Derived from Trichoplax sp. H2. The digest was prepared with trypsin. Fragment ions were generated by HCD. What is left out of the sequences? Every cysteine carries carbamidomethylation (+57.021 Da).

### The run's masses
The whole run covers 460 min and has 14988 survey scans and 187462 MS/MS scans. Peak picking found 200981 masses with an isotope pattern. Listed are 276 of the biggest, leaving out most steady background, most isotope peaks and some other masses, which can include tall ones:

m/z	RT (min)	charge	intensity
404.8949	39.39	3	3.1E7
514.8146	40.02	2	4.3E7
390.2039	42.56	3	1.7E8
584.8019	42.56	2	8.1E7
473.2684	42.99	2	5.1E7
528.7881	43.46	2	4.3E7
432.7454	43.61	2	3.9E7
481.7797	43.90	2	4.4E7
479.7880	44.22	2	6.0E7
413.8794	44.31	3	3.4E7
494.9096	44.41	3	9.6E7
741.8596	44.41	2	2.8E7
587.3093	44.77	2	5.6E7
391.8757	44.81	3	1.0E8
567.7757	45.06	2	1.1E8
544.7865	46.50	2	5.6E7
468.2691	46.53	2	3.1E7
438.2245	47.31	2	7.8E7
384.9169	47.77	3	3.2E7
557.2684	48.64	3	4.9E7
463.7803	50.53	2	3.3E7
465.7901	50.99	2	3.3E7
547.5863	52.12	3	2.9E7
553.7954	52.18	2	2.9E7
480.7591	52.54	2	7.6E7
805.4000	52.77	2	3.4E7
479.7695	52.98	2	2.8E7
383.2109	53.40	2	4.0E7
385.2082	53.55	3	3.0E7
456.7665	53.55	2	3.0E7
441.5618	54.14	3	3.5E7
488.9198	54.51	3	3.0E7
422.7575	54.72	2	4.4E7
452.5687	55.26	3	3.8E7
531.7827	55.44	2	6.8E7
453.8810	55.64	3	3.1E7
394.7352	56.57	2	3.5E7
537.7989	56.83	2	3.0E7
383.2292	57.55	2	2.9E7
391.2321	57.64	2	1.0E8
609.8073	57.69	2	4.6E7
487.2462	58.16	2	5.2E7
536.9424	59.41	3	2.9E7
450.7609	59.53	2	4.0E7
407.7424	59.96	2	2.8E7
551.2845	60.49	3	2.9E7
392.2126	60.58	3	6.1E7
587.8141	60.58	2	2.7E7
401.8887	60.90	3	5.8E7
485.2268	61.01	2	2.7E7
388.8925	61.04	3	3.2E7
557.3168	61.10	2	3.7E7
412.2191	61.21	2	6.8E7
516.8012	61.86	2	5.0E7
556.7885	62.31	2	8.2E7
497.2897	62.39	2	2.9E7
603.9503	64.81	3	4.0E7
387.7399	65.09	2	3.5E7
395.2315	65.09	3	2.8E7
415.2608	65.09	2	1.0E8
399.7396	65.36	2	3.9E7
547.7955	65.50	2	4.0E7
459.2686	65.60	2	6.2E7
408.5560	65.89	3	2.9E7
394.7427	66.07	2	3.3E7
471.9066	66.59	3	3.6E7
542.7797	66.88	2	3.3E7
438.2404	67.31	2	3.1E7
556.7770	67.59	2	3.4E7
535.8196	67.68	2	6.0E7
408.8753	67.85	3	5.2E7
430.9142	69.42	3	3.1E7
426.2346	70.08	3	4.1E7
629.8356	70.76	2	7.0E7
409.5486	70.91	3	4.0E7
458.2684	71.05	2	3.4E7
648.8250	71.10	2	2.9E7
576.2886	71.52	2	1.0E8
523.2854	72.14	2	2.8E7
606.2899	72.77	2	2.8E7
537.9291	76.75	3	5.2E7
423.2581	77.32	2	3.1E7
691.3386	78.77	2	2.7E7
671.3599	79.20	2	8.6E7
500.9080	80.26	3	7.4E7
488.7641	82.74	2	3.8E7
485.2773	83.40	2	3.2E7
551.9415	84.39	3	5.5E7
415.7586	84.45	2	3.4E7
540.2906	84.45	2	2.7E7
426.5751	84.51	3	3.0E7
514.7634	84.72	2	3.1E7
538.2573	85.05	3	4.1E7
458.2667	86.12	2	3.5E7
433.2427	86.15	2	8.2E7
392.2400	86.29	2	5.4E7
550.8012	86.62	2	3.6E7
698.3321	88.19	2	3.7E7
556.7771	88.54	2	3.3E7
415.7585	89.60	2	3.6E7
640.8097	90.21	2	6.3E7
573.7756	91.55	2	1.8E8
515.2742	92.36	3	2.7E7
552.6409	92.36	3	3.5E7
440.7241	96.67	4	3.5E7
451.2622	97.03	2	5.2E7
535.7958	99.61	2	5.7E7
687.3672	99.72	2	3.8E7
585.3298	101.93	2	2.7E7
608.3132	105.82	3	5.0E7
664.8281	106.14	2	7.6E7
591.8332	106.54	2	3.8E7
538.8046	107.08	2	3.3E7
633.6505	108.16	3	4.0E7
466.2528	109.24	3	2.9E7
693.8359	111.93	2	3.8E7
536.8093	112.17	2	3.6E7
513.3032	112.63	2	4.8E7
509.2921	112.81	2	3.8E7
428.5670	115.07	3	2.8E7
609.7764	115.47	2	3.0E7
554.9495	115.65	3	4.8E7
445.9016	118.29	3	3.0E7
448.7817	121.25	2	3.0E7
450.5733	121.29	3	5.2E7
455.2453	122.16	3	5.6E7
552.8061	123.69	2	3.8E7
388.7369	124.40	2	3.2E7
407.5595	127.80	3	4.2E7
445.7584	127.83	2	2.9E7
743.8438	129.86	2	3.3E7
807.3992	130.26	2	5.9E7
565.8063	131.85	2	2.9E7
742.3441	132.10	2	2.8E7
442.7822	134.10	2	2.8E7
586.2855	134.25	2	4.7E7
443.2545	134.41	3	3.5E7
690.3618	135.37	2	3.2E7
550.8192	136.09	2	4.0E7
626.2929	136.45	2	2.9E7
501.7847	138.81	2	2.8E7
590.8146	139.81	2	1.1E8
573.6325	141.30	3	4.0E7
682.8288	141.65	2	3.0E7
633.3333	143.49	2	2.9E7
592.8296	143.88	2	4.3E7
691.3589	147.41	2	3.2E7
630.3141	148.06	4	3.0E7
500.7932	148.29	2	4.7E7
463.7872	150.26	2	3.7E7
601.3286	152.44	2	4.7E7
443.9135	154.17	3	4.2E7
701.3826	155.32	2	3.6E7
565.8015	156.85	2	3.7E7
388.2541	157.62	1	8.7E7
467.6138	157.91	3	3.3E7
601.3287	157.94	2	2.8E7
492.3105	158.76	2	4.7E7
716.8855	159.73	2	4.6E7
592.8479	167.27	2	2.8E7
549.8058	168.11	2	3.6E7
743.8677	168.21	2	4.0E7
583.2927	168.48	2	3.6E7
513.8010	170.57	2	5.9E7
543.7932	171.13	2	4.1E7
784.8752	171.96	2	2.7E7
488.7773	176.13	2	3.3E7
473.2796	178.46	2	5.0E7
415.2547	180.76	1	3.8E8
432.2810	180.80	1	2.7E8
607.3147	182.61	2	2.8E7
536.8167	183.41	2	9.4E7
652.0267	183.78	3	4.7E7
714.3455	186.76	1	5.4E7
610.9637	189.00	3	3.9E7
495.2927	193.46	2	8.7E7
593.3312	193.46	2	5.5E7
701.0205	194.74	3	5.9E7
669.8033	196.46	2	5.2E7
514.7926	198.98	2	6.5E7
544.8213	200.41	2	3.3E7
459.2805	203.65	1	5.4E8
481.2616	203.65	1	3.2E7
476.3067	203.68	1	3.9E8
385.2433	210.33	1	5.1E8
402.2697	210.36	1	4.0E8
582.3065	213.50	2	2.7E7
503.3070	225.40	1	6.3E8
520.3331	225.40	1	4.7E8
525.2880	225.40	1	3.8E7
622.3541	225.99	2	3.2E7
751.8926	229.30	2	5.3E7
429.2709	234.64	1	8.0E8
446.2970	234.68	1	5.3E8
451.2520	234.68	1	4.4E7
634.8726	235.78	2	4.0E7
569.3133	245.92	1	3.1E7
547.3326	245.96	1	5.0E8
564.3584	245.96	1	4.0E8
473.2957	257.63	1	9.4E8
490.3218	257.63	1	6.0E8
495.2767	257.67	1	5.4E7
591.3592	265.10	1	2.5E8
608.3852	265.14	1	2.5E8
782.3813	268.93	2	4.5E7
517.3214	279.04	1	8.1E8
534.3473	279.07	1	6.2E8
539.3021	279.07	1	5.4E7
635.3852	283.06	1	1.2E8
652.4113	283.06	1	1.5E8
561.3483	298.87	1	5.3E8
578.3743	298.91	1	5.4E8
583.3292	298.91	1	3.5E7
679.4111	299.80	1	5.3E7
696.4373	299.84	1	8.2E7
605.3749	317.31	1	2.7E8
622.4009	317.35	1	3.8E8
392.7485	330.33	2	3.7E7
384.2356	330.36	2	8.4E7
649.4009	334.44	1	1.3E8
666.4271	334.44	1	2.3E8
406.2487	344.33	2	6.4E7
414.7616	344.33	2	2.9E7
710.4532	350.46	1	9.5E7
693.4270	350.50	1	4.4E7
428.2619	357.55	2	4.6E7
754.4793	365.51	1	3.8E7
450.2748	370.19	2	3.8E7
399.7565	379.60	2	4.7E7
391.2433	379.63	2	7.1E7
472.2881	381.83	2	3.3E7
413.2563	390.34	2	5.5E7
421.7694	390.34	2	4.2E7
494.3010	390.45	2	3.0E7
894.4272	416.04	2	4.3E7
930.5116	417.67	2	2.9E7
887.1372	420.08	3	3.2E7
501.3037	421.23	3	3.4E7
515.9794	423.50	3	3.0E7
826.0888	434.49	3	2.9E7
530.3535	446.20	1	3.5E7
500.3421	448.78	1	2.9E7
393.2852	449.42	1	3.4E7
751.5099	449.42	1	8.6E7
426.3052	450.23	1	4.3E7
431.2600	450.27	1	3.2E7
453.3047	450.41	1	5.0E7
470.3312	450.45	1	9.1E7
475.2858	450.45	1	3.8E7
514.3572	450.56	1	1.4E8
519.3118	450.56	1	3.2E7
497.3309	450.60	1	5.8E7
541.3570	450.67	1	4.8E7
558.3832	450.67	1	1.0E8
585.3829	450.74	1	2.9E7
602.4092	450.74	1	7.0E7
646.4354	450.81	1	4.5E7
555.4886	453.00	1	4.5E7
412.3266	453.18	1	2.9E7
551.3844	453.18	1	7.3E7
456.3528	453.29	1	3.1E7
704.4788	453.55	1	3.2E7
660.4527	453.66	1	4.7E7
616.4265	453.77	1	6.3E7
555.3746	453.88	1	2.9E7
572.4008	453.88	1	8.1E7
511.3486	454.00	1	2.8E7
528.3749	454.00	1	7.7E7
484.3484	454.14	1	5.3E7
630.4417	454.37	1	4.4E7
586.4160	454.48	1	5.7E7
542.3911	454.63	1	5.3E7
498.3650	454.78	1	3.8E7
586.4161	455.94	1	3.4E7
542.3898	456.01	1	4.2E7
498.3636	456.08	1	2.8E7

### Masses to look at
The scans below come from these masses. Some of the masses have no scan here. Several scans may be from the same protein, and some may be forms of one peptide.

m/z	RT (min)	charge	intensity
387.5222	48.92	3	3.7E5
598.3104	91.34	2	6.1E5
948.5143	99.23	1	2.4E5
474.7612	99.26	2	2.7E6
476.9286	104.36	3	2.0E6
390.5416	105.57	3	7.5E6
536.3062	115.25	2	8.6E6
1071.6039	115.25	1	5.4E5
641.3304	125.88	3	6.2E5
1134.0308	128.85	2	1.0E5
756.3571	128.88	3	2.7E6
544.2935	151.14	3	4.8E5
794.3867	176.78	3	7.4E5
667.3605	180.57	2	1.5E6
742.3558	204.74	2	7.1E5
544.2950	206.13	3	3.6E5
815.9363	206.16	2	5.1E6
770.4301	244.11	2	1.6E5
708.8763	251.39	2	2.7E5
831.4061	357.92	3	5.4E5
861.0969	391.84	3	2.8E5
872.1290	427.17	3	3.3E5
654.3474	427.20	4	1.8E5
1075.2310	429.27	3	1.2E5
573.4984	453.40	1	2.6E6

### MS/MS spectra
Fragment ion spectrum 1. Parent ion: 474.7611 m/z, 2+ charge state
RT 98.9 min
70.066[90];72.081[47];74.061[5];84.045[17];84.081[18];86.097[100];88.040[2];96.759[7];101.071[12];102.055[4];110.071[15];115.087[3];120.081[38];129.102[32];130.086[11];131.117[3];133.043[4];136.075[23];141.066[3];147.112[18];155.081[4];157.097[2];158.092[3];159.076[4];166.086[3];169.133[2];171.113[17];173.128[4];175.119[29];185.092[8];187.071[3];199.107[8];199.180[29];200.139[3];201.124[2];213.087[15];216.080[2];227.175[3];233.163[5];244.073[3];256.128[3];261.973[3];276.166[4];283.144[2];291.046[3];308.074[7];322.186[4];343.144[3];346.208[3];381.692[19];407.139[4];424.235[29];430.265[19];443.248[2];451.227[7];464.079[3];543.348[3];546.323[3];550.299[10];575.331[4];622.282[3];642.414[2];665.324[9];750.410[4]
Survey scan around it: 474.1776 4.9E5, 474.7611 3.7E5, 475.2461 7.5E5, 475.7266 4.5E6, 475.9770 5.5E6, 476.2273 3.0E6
Top hit: TPGFSIAQK (confidence 0.98)
Assigned peaks: 147.112: y1+; 346.208: y3+; 546.323: y5+; 750.410: y7+; 424.235: y8++; 199.107: b2+; 256.128: b3+; 129.102: y1-H2O+; 130.086: y1-NH3+; 74.061: a1+; 171.113: a2+; 155.081: internal PG; 173.128: internal SI-CO; 201.124: internal SI; 70.066: Imm-P; 84.045: Imm-Q-NH3; 84.081: Imm-K-NH3; 86.097: Imm-L/I; 101.071: Imm-Q; 120.081: Imm-F

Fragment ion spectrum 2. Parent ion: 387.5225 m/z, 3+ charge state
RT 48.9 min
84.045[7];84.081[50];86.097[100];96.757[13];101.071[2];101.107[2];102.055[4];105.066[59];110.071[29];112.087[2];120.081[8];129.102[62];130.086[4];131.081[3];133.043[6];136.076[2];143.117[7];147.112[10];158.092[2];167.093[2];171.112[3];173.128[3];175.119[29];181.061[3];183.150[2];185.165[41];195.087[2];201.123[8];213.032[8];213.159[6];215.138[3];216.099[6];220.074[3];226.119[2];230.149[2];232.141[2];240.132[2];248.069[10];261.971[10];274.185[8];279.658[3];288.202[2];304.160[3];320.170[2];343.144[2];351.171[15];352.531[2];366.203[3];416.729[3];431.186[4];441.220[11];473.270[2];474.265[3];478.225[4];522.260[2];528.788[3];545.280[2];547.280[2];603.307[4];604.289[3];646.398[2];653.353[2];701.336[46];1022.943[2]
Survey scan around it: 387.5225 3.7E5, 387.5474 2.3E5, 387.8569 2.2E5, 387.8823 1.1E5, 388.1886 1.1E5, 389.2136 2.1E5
Top hit: VISCPYHER (confidence 0.99)
Assigned peaks: 175.119: y1+; 304.160: y2+; 441.220: y3+; 701.336: y5+; 351.171: y5++; 431.186: y6++; 213.159: b2+; 158.092: y1-NH3+; 185.165: a2+; 173.128: internal IS-CO; 201.123: internal IS; 220.074: internal SC-CO; 248.069: internal SC; 84.045: Imm-E-H2O; 86.097: Imm-L/I; 102.055: Imm-E; 110.071: Imm-H; 112.087: Imm-R-NH3; 133.043: Imm-C(cam); 136.076: Imm-Y

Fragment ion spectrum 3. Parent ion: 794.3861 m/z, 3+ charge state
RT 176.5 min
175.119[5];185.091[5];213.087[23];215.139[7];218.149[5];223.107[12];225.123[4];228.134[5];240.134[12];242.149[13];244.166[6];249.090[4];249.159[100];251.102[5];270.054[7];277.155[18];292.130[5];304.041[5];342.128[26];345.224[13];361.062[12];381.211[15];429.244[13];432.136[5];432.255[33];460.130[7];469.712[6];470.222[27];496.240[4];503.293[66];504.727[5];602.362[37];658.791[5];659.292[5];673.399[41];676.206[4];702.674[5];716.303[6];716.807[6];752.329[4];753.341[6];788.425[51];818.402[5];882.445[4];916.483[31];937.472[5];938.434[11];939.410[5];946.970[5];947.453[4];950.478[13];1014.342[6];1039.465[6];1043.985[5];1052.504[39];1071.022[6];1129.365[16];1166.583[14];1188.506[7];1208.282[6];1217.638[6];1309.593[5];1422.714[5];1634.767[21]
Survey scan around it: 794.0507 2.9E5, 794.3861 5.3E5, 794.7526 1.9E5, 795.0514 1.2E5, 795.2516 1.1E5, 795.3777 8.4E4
Top hit: LYPDEKPDAGQSYQDAVASGRL picked at isotope +1 (confidence 0.99)
Assigned peaks: 345.224: y3+; 432.255: y4+; 503.293: y5+; 602.362: y6+; 673.399: y7+; 788.425: y8+; 916.483: y9+; 1166.583: y11+; 1634.767: y16+; 1052.504: y20++; 277.155: b2+; 1043.985: y20-NH3++; 249.159: a2+; 185.091: internal PD-CO; 213.087: internal PD; 223.107: internal SY-CO; 242.149: internal AVA; 251.102: internal SY; 292.130: internal YQ; 342.128: internal PDE; 470.222: internal PDEK

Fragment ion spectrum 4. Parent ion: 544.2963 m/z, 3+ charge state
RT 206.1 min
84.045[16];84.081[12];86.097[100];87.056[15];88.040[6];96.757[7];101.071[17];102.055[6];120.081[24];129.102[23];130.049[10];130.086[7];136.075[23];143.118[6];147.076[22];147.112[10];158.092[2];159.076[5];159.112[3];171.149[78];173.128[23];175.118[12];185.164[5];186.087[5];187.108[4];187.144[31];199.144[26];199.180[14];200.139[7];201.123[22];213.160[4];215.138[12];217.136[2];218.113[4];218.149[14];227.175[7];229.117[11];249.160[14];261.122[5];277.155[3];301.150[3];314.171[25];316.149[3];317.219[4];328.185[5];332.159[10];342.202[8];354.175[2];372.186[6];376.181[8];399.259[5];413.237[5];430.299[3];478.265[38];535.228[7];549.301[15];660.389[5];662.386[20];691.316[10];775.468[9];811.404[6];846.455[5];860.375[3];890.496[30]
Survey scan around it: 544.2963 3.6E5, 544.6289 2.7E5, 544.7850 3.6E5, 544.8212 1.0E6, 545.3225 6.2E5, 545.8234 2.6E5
Top hit: TLSVNAAQDATELVAK (confidence 0.90)
Assigned peaks: 147.112: y1+; 218.149: y2+; 317.219: y3+; 159.112: y3++; 430.299: y4+; 660.389: y6+; 846.455: y8+; 215.138: b2+; 129.102: y1-H2O+; 130.086: y1-NH3+; 200.139: y2-H2O+; 201.123: y2-NH3+; 187.144: a2+; 301.150: internal SVN; 342.202: internal ELV; 372.186: internal SVNA; 413.237: internal ELVA; 84.045: Imm-E-H2O; 84.081: Imm-K-NH3; 86.097: Imm-L/I; 87.056: Imm-N; 88.040: Imm-D; 101.071: Imm-Q; 102.055: Imm-E

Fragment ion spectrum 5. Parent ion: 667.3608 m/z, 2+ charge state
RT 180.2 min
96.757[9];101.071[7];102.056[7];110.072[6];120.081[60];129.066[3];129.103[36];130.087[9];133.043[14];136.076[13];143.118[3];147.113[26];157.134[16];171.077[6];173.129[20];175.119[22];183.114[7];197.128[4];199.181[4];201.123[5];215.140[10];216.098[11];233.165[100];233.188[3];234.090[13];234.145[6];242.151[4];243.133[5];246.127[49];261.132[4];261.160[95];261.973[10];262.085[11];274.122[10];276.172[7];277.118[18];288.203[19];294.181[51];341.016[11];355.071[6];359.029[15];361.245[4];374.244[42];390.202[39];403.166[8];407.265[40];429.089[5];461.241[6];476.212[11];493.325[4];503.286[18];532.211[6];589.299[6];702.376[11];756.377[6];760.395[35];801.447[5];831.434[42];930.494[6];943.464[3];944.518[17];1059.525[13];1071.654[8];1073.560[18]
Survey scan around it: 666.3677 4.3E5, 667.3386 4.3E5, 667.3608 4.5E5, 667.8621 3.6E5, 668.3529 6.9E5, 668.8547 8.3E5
Top hit: IFEIAGGTQEIR (confidence 0.99)
Assigned peaks: 175.119: y1+; 288.203: y2+; 760.395: y7+; 831.434: y8+; 944.518: y9+; 1073.560: y10+; 261.160: b2+; 390.202: b3+; 503.286: b4+; 233.165: a2+; 129.066: internal AG; 215.140: internal EI-CO; 216.098: internal GGT; 242.151: internal IAG; 243.133: internal EI; 277.118: internal FE; 461.241: internal FEIA; 101.071: Imm-Q; 102.056: Imm-E; 120.081: Imm-F

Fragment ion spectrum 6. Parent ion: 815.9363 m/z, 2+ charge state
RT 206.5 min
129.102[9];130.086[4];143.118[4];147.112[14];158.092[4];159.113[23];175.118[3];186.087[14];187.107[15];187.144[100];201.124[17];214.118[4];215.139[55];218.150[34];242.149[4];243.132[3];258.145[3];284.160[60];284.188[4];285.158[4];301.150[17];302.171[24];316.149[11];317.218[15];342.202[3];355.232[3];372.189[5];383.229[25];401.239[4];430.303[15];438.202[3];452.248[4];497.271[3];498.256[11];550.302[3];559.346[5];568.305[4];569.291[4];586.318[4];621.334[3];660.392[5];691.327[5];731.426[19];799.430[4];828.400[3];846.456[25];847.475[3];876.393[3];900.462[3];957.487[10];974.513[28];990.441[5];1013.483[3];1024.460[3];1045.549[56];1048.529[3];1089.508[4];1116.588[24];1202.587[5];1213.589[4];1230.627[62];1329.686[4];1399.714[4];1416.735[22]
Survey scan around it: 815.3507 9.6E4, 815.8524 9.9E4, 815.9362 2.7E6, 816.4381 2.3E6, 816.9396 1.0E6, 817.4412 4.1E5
Same neutral mass as scan 4, in a different charge state and at about the same time. The peaks in common include that scan's b2+, y1+, y2+, y3+, y4+, y6+ and y8+.
Top hit: TLSVNAAQDATELVAK (confidence 0.99)
Assigned peaks: 147.112: y1+; 218.150: y2+; 317.218: y3+; 430.303: y4+; 559.346: y5+; 660.392: y6+; 731.426: y7+; 846.456: y8+; 974.513: y9+; 1045.549: y10+; 1116.588: y11+; 1230.627: y12+; 1329.686: y13+; 1416.735: y14+; 215.139: b2+; 302.171: b3+; 401.239: b4+; 586.318: b6+; 129.102: y1-H2O+; 130.086: y1-NH3+; 201.124: y2-NH3+; 957.487: y9-NH3+; 1399.714: y14-NH3+; 284.160: b3-H2O+; 383.229: b4-H2O+; 497.271: b5-H2O+; 498.256: b5-NH3+; 568.305: b6-H2O+; 569.291: b6-NH3+; 187.144: a2+; 158.092: internal NA-CO; 159.113: internal SV-CO; 186.087: internal NA; 187.107: internal SV; 214.118: internal VN; 243.132: internal EL; 285.158: internal VNA; 301.150: internal SVN; 342.202: internal ELV; 372.189: internal SVNA

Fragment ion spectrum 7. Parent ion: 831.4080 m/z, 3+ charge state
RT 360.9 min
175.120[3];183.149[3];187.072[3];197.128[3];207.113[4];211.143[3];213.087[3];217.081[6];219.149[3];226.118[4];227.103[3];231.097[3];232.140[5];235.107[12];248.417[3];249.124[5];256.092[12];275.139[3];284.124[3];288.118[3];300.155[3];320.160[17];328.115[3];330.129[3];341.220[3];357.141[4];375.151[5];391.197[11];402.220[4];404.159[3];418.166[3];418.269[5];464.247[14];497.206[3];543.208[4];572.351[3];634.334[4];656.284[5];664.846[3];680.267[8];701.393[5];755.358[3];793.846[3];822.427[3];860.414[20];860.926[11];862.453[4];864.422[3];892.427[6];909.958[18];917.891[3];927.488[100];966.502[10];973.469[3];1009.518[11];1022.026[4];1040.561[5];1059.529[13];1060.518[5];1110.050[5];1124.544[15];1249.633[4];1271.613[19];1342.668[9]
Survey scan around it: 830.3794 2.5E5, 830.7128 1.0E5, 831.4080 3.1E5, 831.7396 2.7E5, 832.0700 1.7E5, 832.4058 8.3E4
Top hit: GSETGELVFEDCKIPEENILGR (confidence 0.99)
Assigned peaks: 175.120: y1+; 232.140: y2+; 572.351: y5+; 701.393: y6+; 927.488: y8+; 464.247: y8++; 1040.561: y9+; 664.846: y11++; 860.414: y14++; 909.958: y15++; 966.502: y16++; 1059.529: y18++; 1110.050: y19++; 375.151: b4+; 1022.026: y17-H2O++; 256.092: b3-H2O+; 357.141: b4-H2O+; 543.208: b6-H2O+; 656.284: b7-H2O+; 755.358: b8-H2O+; 183.149: internal IP-CO; 187.072: internal GE; 211.143: internal IP; 213.087: internal ET-H2O; 217.081: internal SE; 227.103: internal PE; 231.097: internal ET; 288.118: internal ETG; 300.155: internal GEL; 341.220: internal NIL; 402.220: internal CKI; 404.159: internal DCK

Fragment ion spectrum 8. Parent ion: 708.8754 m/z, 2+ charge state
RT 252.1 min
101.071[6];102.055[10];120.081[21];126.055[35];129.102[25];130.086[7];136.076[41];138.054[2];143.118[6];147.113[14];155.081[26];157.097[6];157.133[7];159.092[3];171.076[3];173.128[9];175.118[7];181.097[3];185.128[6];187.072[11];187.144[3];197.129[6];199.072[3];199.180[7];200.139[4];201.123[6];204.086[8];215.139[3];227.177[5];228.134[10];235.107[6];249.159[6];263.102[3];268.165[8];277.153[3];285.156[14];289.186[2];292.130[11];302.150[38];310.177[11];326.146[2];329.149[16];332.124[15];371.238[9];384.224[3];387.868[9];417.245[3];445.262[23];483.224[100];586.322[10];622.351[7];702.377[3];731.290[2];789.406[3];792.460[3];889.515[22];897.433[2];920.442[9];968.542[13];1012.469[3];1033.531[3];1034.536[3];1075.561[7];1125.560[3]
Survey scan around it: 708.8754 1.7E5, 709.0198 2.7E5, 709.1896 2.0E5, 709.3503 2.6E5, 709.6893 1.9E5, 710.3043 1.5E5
Top hit: GVQVLMSGLDLER (confidence 0.75); alternatively LNNDKGSTAVQAAK (confidence 0.05)
Assigned peaks under the best match: 175.118: y1+; 417.245: y3+; 702.377: y6+; 789.406: y7+; 920.442: y8+; 1033.531: y9+; 157.097: b2+; 285.156: b3+; 384.224: b4+; 129.102: a2+; 101.071: Imm-Q; 102.055: Imm-E

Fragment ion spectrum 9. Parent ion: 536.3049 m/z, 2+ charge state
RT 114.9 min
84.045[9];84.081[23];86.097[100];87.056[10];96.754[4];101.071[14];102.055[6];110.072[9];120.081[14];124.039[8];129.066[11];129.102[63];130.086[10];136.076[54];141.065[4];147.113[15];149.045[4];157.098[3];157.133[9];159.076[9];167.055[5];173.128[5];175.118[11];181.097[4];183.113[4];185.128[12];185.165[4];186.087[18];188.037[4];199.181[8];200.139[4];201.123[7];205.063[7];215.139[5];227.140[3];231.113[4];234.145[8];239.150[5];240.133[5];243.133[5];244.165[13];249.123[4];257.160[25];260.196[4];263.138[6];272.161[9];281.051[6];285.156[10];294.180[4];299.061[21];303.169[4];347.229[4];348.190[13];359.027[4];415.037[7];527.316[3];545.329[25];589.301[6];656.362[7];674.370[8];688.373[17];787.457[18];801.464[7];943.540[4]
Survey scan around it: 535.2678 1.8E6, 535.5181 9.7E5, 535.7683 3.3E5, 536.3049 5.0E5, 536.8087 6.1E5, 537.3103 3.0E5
Top hit: GAGVLEPTISK (confidence 0.99)
Assigned peaks: 147.113: y1+; 234.145: y2+; 347.229: y3+; 545.329: y5+; 674.370: y6+; 787.457: y7+; 943.540: y9+; 129.066: b2+; 186.087: b3+; 285.156: b4+; 129.102: y1-H2O+; 130.086: y1-NH3+; 527.316: y5-H2O+; 656.362: y6-H2O+; 101.071: a2+; 257.160: a4+; 84.045: Imm-E-H2O; 84.081: Imm-K-NH3; 86.097: Imm-L/I; 102.055: Imm-E

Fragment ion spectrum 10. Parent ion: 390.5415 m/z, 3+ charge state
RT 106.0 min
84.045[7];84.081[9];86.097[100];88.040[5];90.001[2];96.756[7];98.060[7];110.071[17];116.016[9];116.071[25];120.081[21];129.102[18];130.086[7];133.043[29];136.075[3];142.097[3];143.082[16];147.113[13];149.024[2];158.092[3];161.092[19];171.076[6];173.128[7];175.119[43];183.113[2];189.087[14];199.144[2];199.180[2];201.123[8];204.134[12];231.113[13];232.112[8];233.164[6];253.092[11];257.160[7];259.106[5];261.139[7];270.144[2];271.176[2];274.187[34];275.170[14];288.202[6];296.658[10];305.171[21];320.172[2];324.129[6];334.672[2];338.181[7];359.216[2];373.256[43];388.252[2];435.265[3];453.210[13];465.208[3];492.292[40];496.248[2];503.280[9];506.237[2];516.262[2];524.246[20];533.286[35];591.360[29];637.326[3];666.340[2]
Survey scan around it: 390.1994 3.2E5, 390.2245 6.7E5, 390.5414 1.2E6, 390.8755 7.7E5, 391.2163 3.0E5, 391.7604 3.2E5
Top hit: SIHDALCVVR (confidence 0.99)
Assigned peaks: 175.119: y1+; 274.187: y2+; 373.256: y3+; 533.286: y4+; 201.123: b2+; 338.181: b3+; 453.210: b4+; 524.246: b5+; 637.326: b6+; 158.092: y1-NH3+; 257.160: y2-NH3+; 516.262: y4-NH3+; 183.113: b2-H2O+; 320.172: b3-H2O+; 506.237: b5-H2O+; 173.128: a2+; 496.248: a5+; 199.144: internal VV; 253.092: internal HD; 324.129: internal HDA; 86.097: Imm-L/I; 88.040: Imm-D; 110.071: Imm-H; 133.043: Imm-C(cam)

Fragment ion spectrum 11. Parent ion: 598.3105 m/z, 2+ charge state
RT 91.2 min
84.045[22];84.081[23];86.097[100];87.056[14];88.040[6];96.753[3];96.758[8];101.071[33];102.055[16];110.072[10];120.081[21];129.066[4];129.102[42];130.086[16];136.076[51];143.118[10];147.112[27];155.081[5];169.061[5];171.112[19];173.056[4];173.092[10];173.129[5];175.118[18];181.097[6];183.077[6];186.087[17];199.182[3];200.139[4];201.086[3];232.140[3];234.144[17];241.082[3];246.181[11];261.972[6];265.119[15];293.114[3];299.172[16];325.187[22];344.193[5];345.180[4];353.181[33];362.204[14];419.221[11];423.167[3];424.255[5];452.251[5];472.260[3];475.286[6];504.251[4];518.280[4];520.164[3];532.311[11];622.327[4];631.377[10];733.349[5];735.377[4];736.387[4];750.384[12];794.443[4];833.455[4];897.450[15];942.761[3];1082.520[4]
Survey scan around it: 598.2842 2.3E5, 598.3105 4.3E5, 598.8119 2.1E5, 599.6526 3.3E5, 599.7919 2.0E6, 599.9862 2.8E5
Top hit: IGQFQM(+15.99)IQSK (confidence 0.99)
Assigned peaks: 147.112: y1+; 234.144: y2+; 362.204: y3+; 475.286: y4+; 622.327: y5+; 750.384: y6+; 897.450: y7+; 1082.520: y9+; 171.112: b2+; 299.172: b3+; 129.102: y1-H2O+; 130.086: y1-NH3+; 344.193: y3-H2O+; 345.180: y3-NH3+; 733.349: y6-NH3+; 833.455: y7-CH4SO+; 504.251: y8-H2O++; 143.118: a2+; 423.167: internal FQM(+15.99); 84.045: Imm-Q-NH3; 84.081: Imm-K-NH3; 86.097: Imm-L/I; 101.071: Imm-Q; 120.081: Imm-F

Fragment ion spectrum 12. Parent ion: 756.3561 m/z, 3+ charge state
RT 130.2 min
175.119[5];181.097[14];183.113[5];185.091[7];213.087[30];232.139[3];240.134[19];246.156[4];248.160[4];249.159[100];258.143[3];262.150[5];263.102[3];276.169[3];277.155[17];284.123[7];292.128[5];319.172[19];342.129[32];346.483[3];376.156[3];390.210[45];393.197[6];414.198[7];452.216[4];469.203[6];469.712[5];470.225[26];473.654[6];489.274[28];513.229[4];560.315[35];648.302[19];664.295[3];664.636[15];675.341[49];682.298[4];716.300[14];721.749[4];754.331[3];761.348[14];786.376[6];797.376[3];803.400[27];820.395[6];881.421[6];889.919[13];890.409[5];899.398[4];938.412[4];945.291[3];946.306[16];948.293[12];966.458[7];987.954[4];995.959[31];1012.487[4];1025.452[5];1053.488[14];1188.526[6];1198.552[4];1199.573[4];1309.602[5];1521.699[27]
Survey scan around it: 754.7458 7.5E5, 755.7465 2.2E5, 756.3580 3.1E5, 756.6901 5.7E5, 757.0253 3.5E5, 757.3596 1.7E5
Top hit: LYPDEKPDAGQSYQDAVASGR (confidence 0.99)
Assigned peaks: 175.119: y1+; 232.139: y2+; 319.172: y3+; 390.210: y4+; 489.274: y5+; 560.315: y6+; 675.341: y7+; 803.400: y8+; 966.458: y9+; 1053.488: y10+; 1309.602: y13+; 1521.699: y15+; 761.348: y15++; 889.919: y17++; 995.959: y19++; 277.155: b2+; 786.376: y8-NH3+; 393.197: y8-H2O++; 249.159: a2+; 185.091: internal PD-CO; 213.087: internal PD; 240.134: internal EK-H2O; 258.143: internal EK; 284.123: internal PDA; 292.128: internal YQ; 342.129: internal PDE; 414.198: internal QDAV; 469.203: internal PDAGQ; 470.225: internal PDEK

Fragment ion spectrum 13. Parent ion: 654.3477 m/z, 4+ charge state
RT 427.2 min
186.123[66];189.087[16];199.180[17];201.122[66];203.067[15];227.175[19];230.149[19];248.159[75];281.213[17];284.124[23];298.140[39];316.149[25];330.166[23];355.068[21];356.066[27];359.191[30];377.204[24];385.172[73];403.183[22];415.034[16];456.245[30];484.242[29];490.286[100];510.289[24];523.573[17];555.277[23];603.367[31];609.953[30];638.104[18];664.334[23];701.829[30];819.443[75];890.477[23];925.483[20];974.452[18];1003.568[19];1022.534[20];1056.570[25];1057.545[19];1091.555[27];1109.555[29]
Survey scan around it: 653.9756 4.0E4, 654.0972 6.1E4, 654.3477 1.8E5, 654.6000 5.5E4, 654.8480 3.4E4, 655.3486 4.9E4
Top hit: SLDSVPAEVLVHFESIASEIIETK picked at isotope +1 (confidence 0.90)
Assigned peaks: 248.159: y2+; 377.204: y3+; 490.286: y4+; 603.367: y5+; 819.443: y7+; 890.477: y8+; 1003.568: y9+; 1056.570: y19++; 201.122: b2+; 316.149: b3+; 403.183: b4+; 230.149: y2-H2O+; 359.191: y3-H2O+; 298.140: b3-H2O+; 385.172: b4-H2O+; 484.242: b5-H2O+; 199.180: internal II-CO; 203.067: internal DS; 227.175: internal II; 330.166: internal ESI; 510.289: internal PAEVL

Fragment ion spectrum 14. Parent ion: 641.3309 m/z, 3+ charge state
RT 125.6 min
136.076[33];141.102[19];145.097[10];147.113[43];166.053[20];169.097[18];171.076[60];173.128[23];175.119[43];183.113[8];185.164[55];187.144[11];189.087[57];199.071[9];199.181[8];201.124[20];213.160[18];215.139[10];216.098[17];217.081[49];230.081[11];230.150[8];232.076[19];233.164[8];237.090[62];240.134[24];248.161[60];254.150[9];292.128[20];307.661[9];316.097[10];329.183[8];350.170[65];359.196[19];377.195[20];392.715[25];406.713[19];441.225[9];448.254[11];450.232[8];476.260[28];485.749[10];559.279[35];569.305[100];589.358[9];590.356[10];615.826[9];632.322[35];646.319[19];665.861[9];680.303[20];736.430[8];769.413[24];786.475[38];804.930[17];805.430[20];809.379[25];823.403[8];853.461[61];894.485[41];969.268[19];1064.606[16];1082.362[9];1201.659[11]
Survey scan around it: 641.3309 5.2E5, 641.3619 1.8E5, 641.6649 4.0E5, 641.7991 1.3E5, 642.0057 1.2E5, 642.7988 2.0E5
Top hit: TDPAAHQHGISAFIVETK (confidence 0.99)
Assigned peaks: 147.113: y1+; 248.161: y2+; 589.358: y5+; 736.430: y6+; 894.485: y8+; 1064.606: y10+; 1201.659: y11+; 769.413: y14++; 804.930: y15++; 853.461: y16++; 569.305: y16+++; 217.081: b2+; 230.150: y2-H2O+; 359.196: y3-H2O+; 199.071: b2-H2O+; 189.087: a2+; 240.134: internal PAA; 329.183: internal GISA; 377.195: internal PAAH; 805.430: y15++ 13C

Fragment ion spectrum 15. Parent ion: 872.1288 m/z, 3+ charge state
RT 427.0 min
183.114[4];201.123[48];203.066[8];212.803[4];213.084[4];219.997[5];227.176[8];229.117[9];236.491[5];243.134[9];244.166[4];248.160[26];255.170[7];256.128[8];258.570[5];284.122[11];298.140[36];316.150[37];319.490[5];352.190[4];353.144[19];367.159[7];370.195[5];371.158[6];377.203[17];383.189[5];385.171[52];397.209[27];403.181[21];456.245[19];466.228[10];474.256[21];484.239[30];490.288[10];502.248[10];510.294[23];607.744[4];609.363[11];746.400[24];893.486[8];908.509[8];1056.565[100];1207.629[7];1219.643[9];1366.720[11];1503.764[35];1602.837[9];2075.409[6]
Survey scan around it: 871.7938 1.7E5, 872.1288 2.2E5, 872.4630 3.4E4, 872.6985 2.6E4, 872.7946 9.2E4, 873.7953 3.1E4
Top hit: SLDSVPAEVLVHFESIASEIIETK picked at isotope +1 (confidence 0.90)
Assigned peaks: 248.160: y2+; 377.203: y3+; 490.288: y4+; 1219.643: y11+; 1366.720: y12+; 1503.764: y13+; 1602.837: y14+; 1056.565: y19++; 201.123: b2+; 316.150: b3+; 403.181: b4+; 502.248: b5+; 183.114: b2-H2O+; 298.140: b3-H2O+; 385.171: b4-H2O+; 484.239: b5-H2O+; 474.256: a5+; 203.066: internal DS; 227.176: internal II; 229.117: internal LD; 243.134: internal EI; 397.209: internal VPAE; 510.294: internal PAEVL; 609.363: internal PAEVLV

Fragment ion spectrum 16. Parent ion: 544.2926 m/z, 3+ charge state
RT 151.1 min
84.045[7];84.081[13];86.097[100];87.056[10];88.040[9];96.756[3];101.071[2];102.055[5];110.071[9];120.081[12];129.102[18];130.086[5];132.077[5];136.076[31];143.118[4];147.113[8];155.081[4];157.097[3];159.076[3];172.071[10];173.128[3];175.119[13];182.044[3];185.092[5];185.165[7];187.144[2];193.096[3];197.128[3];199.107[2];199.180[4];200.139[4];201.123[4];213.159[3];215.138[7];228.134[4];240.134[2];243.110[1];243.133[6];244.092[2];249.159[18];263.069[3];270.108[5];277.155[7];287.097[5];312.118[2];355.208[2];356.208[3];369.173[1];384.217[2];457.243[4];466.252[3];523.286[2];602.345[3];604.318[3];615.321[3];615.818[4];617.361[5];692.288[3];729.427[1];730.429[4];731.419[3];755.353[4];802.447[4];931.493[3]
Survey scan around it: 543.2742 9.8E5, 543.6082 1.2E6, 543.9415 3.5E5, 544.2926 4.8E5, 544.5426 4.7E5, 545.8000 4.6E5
Same neutral mass as scan 6, in a different charge state, but 55 min earlier. Recurring here: scan 6's b2+, y1+ and y7+.
Top hit: TLSVNAAQDATELVAK (confidence 0.90)
Assigned peaks: 147.113: y1+; 731.419: y7+; 523.286: y10++; 615.818: y12++; 215.138: b2+; 129.102: y1-H2O+; 130.086: y1-NH3+; 200.139: y2-H2O+; 201.123: y2-NH3+; 197.128: b2-H2O+; 187.144: a2+; 84.045: Imm-E-H2O; 84.081: Imm-K-NH3; 86.097: Imm-L/I; 87.056: Imm-N; 88.040: Imm-D; 101.071: Imm-Q; 102.055: Imm-E

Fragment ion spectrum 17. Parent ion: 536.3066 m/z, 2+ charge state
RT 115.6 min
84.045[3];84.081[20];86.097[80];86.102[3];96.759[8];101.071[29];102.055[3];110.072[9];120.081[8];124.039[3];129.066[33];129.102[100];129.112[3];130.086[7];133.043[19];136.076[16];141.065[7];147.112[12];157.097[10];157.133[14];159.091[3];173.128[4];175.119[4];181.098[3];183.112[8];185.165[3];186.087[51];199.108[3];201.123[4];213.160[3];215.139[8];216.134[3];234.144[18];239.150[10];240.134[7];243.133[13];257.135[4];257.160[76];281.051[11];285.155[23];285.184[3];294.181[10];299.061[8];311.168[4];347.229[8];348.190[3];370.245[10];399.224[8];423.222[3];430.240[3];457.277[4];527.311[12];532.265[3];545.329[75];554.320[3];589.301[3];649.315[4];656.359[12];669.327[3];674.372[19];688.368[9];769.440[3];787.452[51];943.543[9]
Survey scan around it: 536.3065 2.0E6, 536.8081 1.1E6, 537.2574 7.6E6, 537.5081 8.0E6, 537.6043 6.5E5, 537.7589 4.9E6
The same precursor as scan 9. The peaks in common include that scan's b4+, y1+, y2+, y3+, y5+, y6+, y7+ and y9+.
Top hit: GAGVLEPTISK (confidence 0.99)
Assigned peaks: 147.112: y1+; 234.144: y2+; 347.229: y3+; 545.329: y5+; 674.372: y6+; 787.452: y7+; 943.543: y9+; 129.066: b2+; 186.087: b3+; 285.155: b4+; 129.102: y1-H2O+; 130.086: y1-NH3+; 216.134: y2-H2O+; 656.359: y6-H2O+; 769.440: y7-H2O+; 101.071: a2+; 257.160: a4+; 157.097: internal GV; 173.128: internal IS-CO; 181.098: internal PT-H2O; 183.112: internal IS-H2O; 185.165: internal VL-CO; 199.108: internal PT; 201.123: internal IS; 213.160: internal VL; 215.139: internal TI; 243.133: internal LE; 399.224: internal GVLE; 84.045: Imm-E-H2O; 84.081: Imm-K-NH3; 86.097: Imm-L/I; 102.055: Imm-E

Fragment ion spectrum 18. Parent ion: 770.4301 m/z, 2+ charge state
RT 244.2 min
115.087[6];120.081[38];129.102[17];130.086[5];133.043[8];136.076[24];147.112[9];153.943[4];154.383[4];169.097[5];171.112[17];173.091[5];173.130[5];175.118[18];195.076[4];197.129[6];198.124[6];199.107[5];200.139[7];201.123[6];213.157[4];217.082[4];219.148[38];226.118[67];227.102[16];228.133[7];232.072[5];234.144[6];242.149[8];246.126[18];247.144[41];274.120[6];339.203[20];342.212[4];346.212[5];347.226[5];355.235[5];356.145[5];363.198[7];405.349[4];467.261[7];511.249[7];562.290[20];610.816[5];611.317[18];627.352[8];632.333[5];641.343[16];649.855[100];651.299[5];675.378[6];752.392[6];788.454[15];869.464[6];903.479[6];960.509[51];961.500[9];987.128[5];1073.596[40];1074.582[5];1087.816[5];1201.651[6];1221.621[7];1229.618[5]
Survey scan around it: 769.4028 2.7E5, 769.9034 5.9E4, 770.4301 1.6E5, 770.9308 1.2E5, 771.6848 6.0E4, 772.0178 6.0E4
Top hit: IGAPQLGDIIQATSR (confidence 0.99)
Assigned peaks: 175.118: y1+; 363.198: y3+; 562.290: y5+; 675.378: y6+; 788.454: y7+; 903.479: y8+; 960.509: y9+; 1073.596: y10+; 1201.651: y11+; 649.855: y12++; 171.112: b2+; 242.149: b3+; 339.203: b4+; 467.261: b5+; 752.392: b8+; 641.343: y12-NH3++; 169.097: internal AP; 173.091: internal AT; 198.124: internal PQ-CO; 226.118: internal PQ; 355.235: internal IIQ; 511.249: internal PQLGD

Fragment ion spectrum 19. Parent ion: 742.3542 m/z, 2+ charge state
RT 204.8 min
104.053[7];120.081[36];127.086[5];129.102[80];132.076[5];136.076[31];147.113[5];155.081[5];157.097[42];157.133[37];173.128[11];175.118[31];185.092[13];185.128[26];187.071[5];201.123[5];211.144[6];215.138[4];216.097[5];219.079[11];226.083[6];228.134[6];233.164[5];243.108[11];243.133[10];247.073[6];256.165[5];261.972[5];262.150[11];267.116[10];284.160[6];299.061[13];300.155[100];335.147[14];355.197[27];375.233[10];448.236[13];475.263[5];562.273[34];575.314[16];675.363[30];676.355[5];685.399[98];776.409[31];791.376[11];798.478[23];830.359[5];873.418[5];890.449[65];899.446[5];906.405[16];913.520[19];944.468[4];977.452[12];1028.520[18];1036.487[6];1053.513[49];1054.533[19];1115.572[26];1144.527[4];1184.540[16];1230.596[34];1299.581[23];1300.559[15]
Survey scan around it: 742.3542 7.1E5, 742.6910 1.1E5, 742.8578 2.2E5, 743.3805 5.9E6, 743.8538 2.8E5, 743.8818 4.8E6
Top hit: LADMYNTLNLCR (confidence 0.99)
Assigned peaks: 175.118: y1+; 335.147: y2+; 448.236: y3+; 562.273: y4+; 675.363: y5+; 776.409: y6+; 890.449: y7+; 1053.513: y8+; 1184.540: y9+; 1299.581: y10+; 185.128: b2+; 300.155: b3+; 1036.487: b9+; 873.418: y7-NH3+; 157.133: a2+; 187.071: internal AD; 215.138: internal TL; 216.097: internal NT; 219.079: internal DM-CO; 228.134: internal LN; 247.073: internal DM; 104.053: Imm-M; 136.076: Imm-Y

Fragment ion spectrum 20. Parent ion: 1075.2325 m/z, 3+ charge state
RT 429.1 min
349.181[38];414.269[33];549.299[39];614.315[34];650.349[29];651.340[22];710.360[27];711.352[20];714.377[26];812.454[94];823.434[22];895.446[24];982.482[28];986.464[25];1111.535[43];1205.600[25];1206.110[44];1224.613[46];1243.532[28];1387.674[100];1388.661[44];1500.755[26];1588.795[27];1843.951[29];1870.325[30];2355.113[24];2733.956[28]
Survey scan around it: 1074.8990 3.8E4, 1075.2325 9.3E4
Top hit: VIESNAVVPGGGAVEAALSIYLENFATSLSSR picked at isotope +2 (confidence 0.90)
Assigned peaks: 349.181: y3+; 549.299: y5+; 650.349: y6+; 982.482: y9+; 1111.535: y10+; 1224.613: y11+; 1387.674: y12+; 1500.755: y13+; 1205.600: y24++; 614.315: b6+; 812.454: b8+; 1206.110: y24++ 13C

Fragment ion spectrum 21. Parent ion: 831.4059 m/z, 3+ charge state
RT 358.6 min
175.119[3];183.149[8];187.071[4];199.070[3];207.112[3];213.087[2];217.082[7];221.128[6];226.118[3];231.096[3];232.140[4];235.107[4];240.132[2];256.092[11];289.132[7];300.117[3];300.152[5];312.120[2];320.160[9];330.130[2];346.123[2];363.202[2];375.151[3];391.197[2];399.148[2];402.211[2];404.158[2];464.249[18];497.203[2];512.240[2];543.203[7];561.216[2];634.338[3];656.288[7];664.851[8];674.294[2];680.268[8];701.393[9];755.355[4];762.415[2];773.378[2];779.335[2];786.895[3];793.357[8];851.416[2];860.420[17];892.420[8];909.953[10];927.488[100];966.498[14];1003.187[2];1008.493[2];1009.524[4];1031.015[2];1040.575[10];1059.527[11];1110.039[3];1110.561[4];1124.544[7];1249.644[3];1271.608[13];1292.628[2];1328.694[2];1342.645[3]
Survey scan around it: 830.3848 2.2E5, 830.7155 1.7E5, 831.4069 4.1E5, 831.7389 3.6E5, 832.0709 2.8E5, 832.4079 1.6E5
Same precursor as scan 7, but 2 min earlier. Shared peaks include that scan's y8++, y9+, y11++, y14++, y15++, y16++, y18++ and y19++.
Top hit: GSETGELVFEDCKIPEENILGR (confidence 0.99)
Assigned peaks: 175.119: y1+; 232.140: y2+; 701.393: y6+; 927.488: y8+; 464.249: y8++; 1040.575: y9+; 1328.694: y11+; 664.851: y11++; 786.895: y13++; 860.420: y14++; 909.953: y15++; 966.498: y16++; 1031.015: y17++; 1059.527: y18++; 1110.039: y19++; 375.151: b4+; 561.216: b6+; 674.294: b7+; 851.416: y14-H2O++; 256.092: b3-H2O+; 543.203: b6-H2O+; 656.288: b7-H2O+; 755.355: b8-H2O+; 187.071: internal GE; 199.070: internal SE-H2O; 213.087: internal ET-H2O; 217.082: internal SE; 231.096: internal ET; 289.132: internal CK; 300.152: internal GEL; 404.158: internal DCK

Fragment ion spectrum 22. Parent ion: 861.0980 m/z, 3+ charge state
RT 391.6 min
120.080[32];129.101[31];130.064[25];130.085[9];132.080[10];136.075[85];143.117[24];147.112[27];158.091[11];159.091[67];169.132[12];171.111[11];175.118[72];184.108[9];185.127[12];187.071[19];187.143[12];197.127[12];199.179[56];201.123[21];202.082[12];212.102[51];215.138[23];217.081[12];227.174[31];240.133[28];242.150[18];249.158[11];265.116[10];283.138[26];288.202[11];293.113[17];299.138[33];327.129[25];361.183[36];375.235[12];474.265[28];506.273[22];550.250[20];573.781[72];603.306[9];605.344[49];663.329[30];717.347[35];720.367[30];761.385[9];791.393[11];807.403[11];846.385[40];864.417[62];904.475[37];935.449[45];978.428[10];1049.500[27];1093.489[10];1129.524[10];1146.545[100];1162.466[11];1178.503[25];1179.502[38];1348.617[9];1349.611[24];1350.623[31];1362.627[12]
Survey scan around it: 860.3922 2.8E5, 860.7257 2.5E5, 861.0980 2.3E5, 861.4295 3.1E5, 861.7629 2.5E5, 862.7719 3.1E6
Top hit: LISGEYIGALAMSEPNAGSDVMSLR (confidence 0.90)
Assigned peaks: 175.118: y1+; 288.202: y2+; 375.235: y3+; 506.273: y4+; 605.344: y5+; 720.367: y6+; 807.403: y7+; 864.417: y8+; 935.449: y9+; 1049.500: y10+; 1146.545: y11+; 573.781: y11++; 1362.627: y13+; 227.174: b2+; 663.329: b6+; 904.475: b9+; 158.091: y1-NH3+; 1129.524: y11-NH3+; 199.179: a2+; 143.117: internal IG-CO; 171.111: internal IG; 184.108: internal PN-CO; 185.127: internal AL; 187.071: internal GE; 201.123: internal IS; 212.102: internal PN; 217.081: internal SE; 242.150: internal IGA; 265.116: internal EY-CO; 283.138: internal PNA; 293.113: internal EY; 136.075: Imm-Y

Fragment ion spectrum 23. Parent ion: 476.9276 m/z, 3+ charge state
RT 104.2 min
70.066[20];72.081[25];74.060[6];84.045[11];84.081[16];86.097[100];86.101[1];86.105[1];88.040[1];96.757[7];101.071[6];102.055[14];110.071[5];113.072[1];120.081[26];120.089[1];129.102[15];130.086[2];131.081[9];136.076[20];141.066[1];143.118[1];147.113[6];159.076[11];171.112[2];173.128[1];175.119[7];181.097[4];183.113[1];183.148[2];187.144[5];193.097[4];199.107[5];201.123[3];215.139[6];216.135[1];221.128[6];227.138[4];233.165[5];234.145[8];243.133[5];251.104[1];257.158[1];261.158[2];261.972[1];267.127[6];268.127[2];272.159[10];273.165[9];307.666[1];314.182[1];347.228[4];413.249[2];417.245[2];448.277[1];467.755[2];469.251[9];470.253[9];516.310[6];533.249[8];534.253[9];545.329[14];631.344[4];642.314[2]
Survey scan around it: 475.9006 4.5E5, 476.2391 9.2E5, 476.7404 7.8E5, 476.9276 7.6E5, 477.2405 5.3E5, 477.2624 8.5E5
Relative to scan 17, this peptide measures about 357.16 Da heavier. Shared peaks include that scan's y1+, y2+, y3+ and y5+. Moved by the same mass: scan 17's b4+ to 642.314 (b7+ here).
Top hit: DNKGAGVLEPTISK (confidence 0.90)
Assigned peaks: 147.113: y1+; 74.060: y1++; 234.145: y2+; 347.228: y3+; 448.277: y4+; 545.329: y5+; 273.165: y5++; 642.314: b7+; 129.102: y1-H2O+; 130.086: y1-NH3+; 216.135: y2-H2O+; 88.040: a1+; 171.112: internal PT-CO; 173.128: internal IS-CO; 181.097: internal PT-H2O; 183.113: internal IS-H2O; 187.144: internal TI-CO; 199.107: internal PT; 201.123: internal IS; 215.139: internal TI; 243.133: internal LE; 257.158: internal KGA; 314.182: internal KGAG; 70.066: Imm-P; 72.081: Imm-V; 84.045: Imm-E-H2O; 84.081: Imm-K-NH3; 86.097: Imm-L/I; 102.055: Imm-E

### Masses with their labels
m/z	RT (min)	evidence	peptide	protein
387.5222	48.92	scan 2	VISCPYHER	RNA helicase (B3RVR9)
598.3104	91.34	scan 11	IGQFQM(+15.99)IQSK	Isovaleryl-CoA dehydrogenase, mitochondrial (B3S1J6)
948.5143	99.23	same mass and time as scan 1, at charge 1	TPGFSIAQK	Isovaleryl-CoA dehydrogenase, mitochondrial (B3S1J6)
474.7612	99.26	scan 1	TPGFSIAQK	Isovaleryl-CoA dehydrogenase, mitochondrial (B3S1J6)
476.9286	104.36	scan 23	DNKGAGVLEPTISK	T-complex protein 1 subunit alpha (B3S2A0)
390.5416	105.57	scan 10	SIHDALCVVR	T-complex protein 1 subunit alpha (B3S2A0)
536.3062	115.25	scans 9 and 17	GAGVLEPTISK	T-complex protein 1 subunit alpha (B3S2A0)
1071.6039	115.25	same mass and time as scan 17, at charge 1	GAGVLEPTISK	T-complex protein 1 subunit alpha (B3S2A0)
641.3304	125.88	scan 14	TDPAAHQHGISAFIVETK	Isovaleryl-CoA dehydrogenase, mitochondrial (B3S1J6)
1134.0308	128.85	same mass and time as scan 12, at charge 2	LYPDEKPDAGQSYQDAVASGR	T-complex protein 1 subunit alpha (B3S2A0)
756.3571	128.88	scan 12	LYPDEKPDAGQSYQDAVASGR	T-complex protein 1 subunit alpha (B3S2A0)
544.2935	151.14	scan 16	TLSVNAAQDATELVAK	T-complex protein 1 subunit alpha (B3S2A0)
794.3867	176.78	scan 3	LYPDEKPDAGQSYQDAVASGRL picked at isotope +1	T-complex protein 1 subunit alpha (B3S2A0)
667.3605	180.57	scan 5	IFEIAGGTQEIR	Isovaleryl-CoA dehydrogenase, mitochondrial (B3S1J6)
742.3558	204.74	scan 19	LADMYNTLNLCR	Isovaleryl-CoA dehydrogenase, mitochondrial (B3S1J6)
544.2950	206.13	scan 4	TLSVNAAQDATELVAK	T-complex protein 1 subunit alpha (B3S2A0)
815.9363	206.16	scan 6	TLSVNAAQDATELVAK	T-complex protein 1 subunit alpha (B3S2A0)
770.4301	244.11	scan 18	IGAPQLGDIIQATSR	RNA helicase (B3RVR9)
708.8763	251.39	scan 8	GVQVLMSGLDLER (uncertain)	Isovaleryl-CoA dehydrogenase, mitochondrial (B3S1J6), if the peptide is right
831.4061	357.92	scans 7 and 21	GSETGELVFEDCKIPEENILGR	Isovaleryl-CoA dehydrogenase, mitochondrial (B3S1J6)
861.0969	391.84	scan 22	LISGEYIGALAMSEPNAGSDVMSLR	Isovaleryl-CoA dehydrogenase, mitochondrial (B3S1J6)
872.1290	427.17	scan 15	SLDSVPAEVLVHFESIASEIIETK picked at isotope +1	RNA helicase (B3RVR9)
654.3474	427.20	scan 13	SLDSVPAEVLVHFESIASEIIETK picked at isotope +1	RNA helicase (B3RVR9)
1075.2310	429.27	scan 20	VIESNAVVPGGGAVEAALSIYLENFATSLSSR picked at isotope +2	T-complex protein 1 subunit alpha (B3S2A0)
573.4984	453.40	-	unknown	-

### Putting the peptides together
- Scans 1, 5, 7, 11, 14, 19, 21 and 22: 7 peptides of Isovaleryl-CoA dehydrogenase, mitochondrial (TRIADDRAFT_58314, B3S1J6, Trichoplax adhaerens). These scans cover residues 148-172, 206-232, 240-261, 309-330 and 392-403 of its 418 residues. Scan 8 may belong here too.
- Scans 2, 13, 15 and 18: 3 peptides of RNA helicase (TRIADDRAFT_55752, B3RVR9, Trichoplax adhaerens). These scans cover residues 279-287, 427-441 and 446-469 of its 633 residues.
- Scans 3, 4, 6, 9, 10, 12, 16, 17, 20 and 23: 7 peptides of T-complex protein 1 subunit alpha (TRIADDRAFT_63350, B3S2A0, Trichoplax adhaerens). These scans cover residues 394-403, 405-436, 454-469, 500-513 and 536-557 of its 557 residues.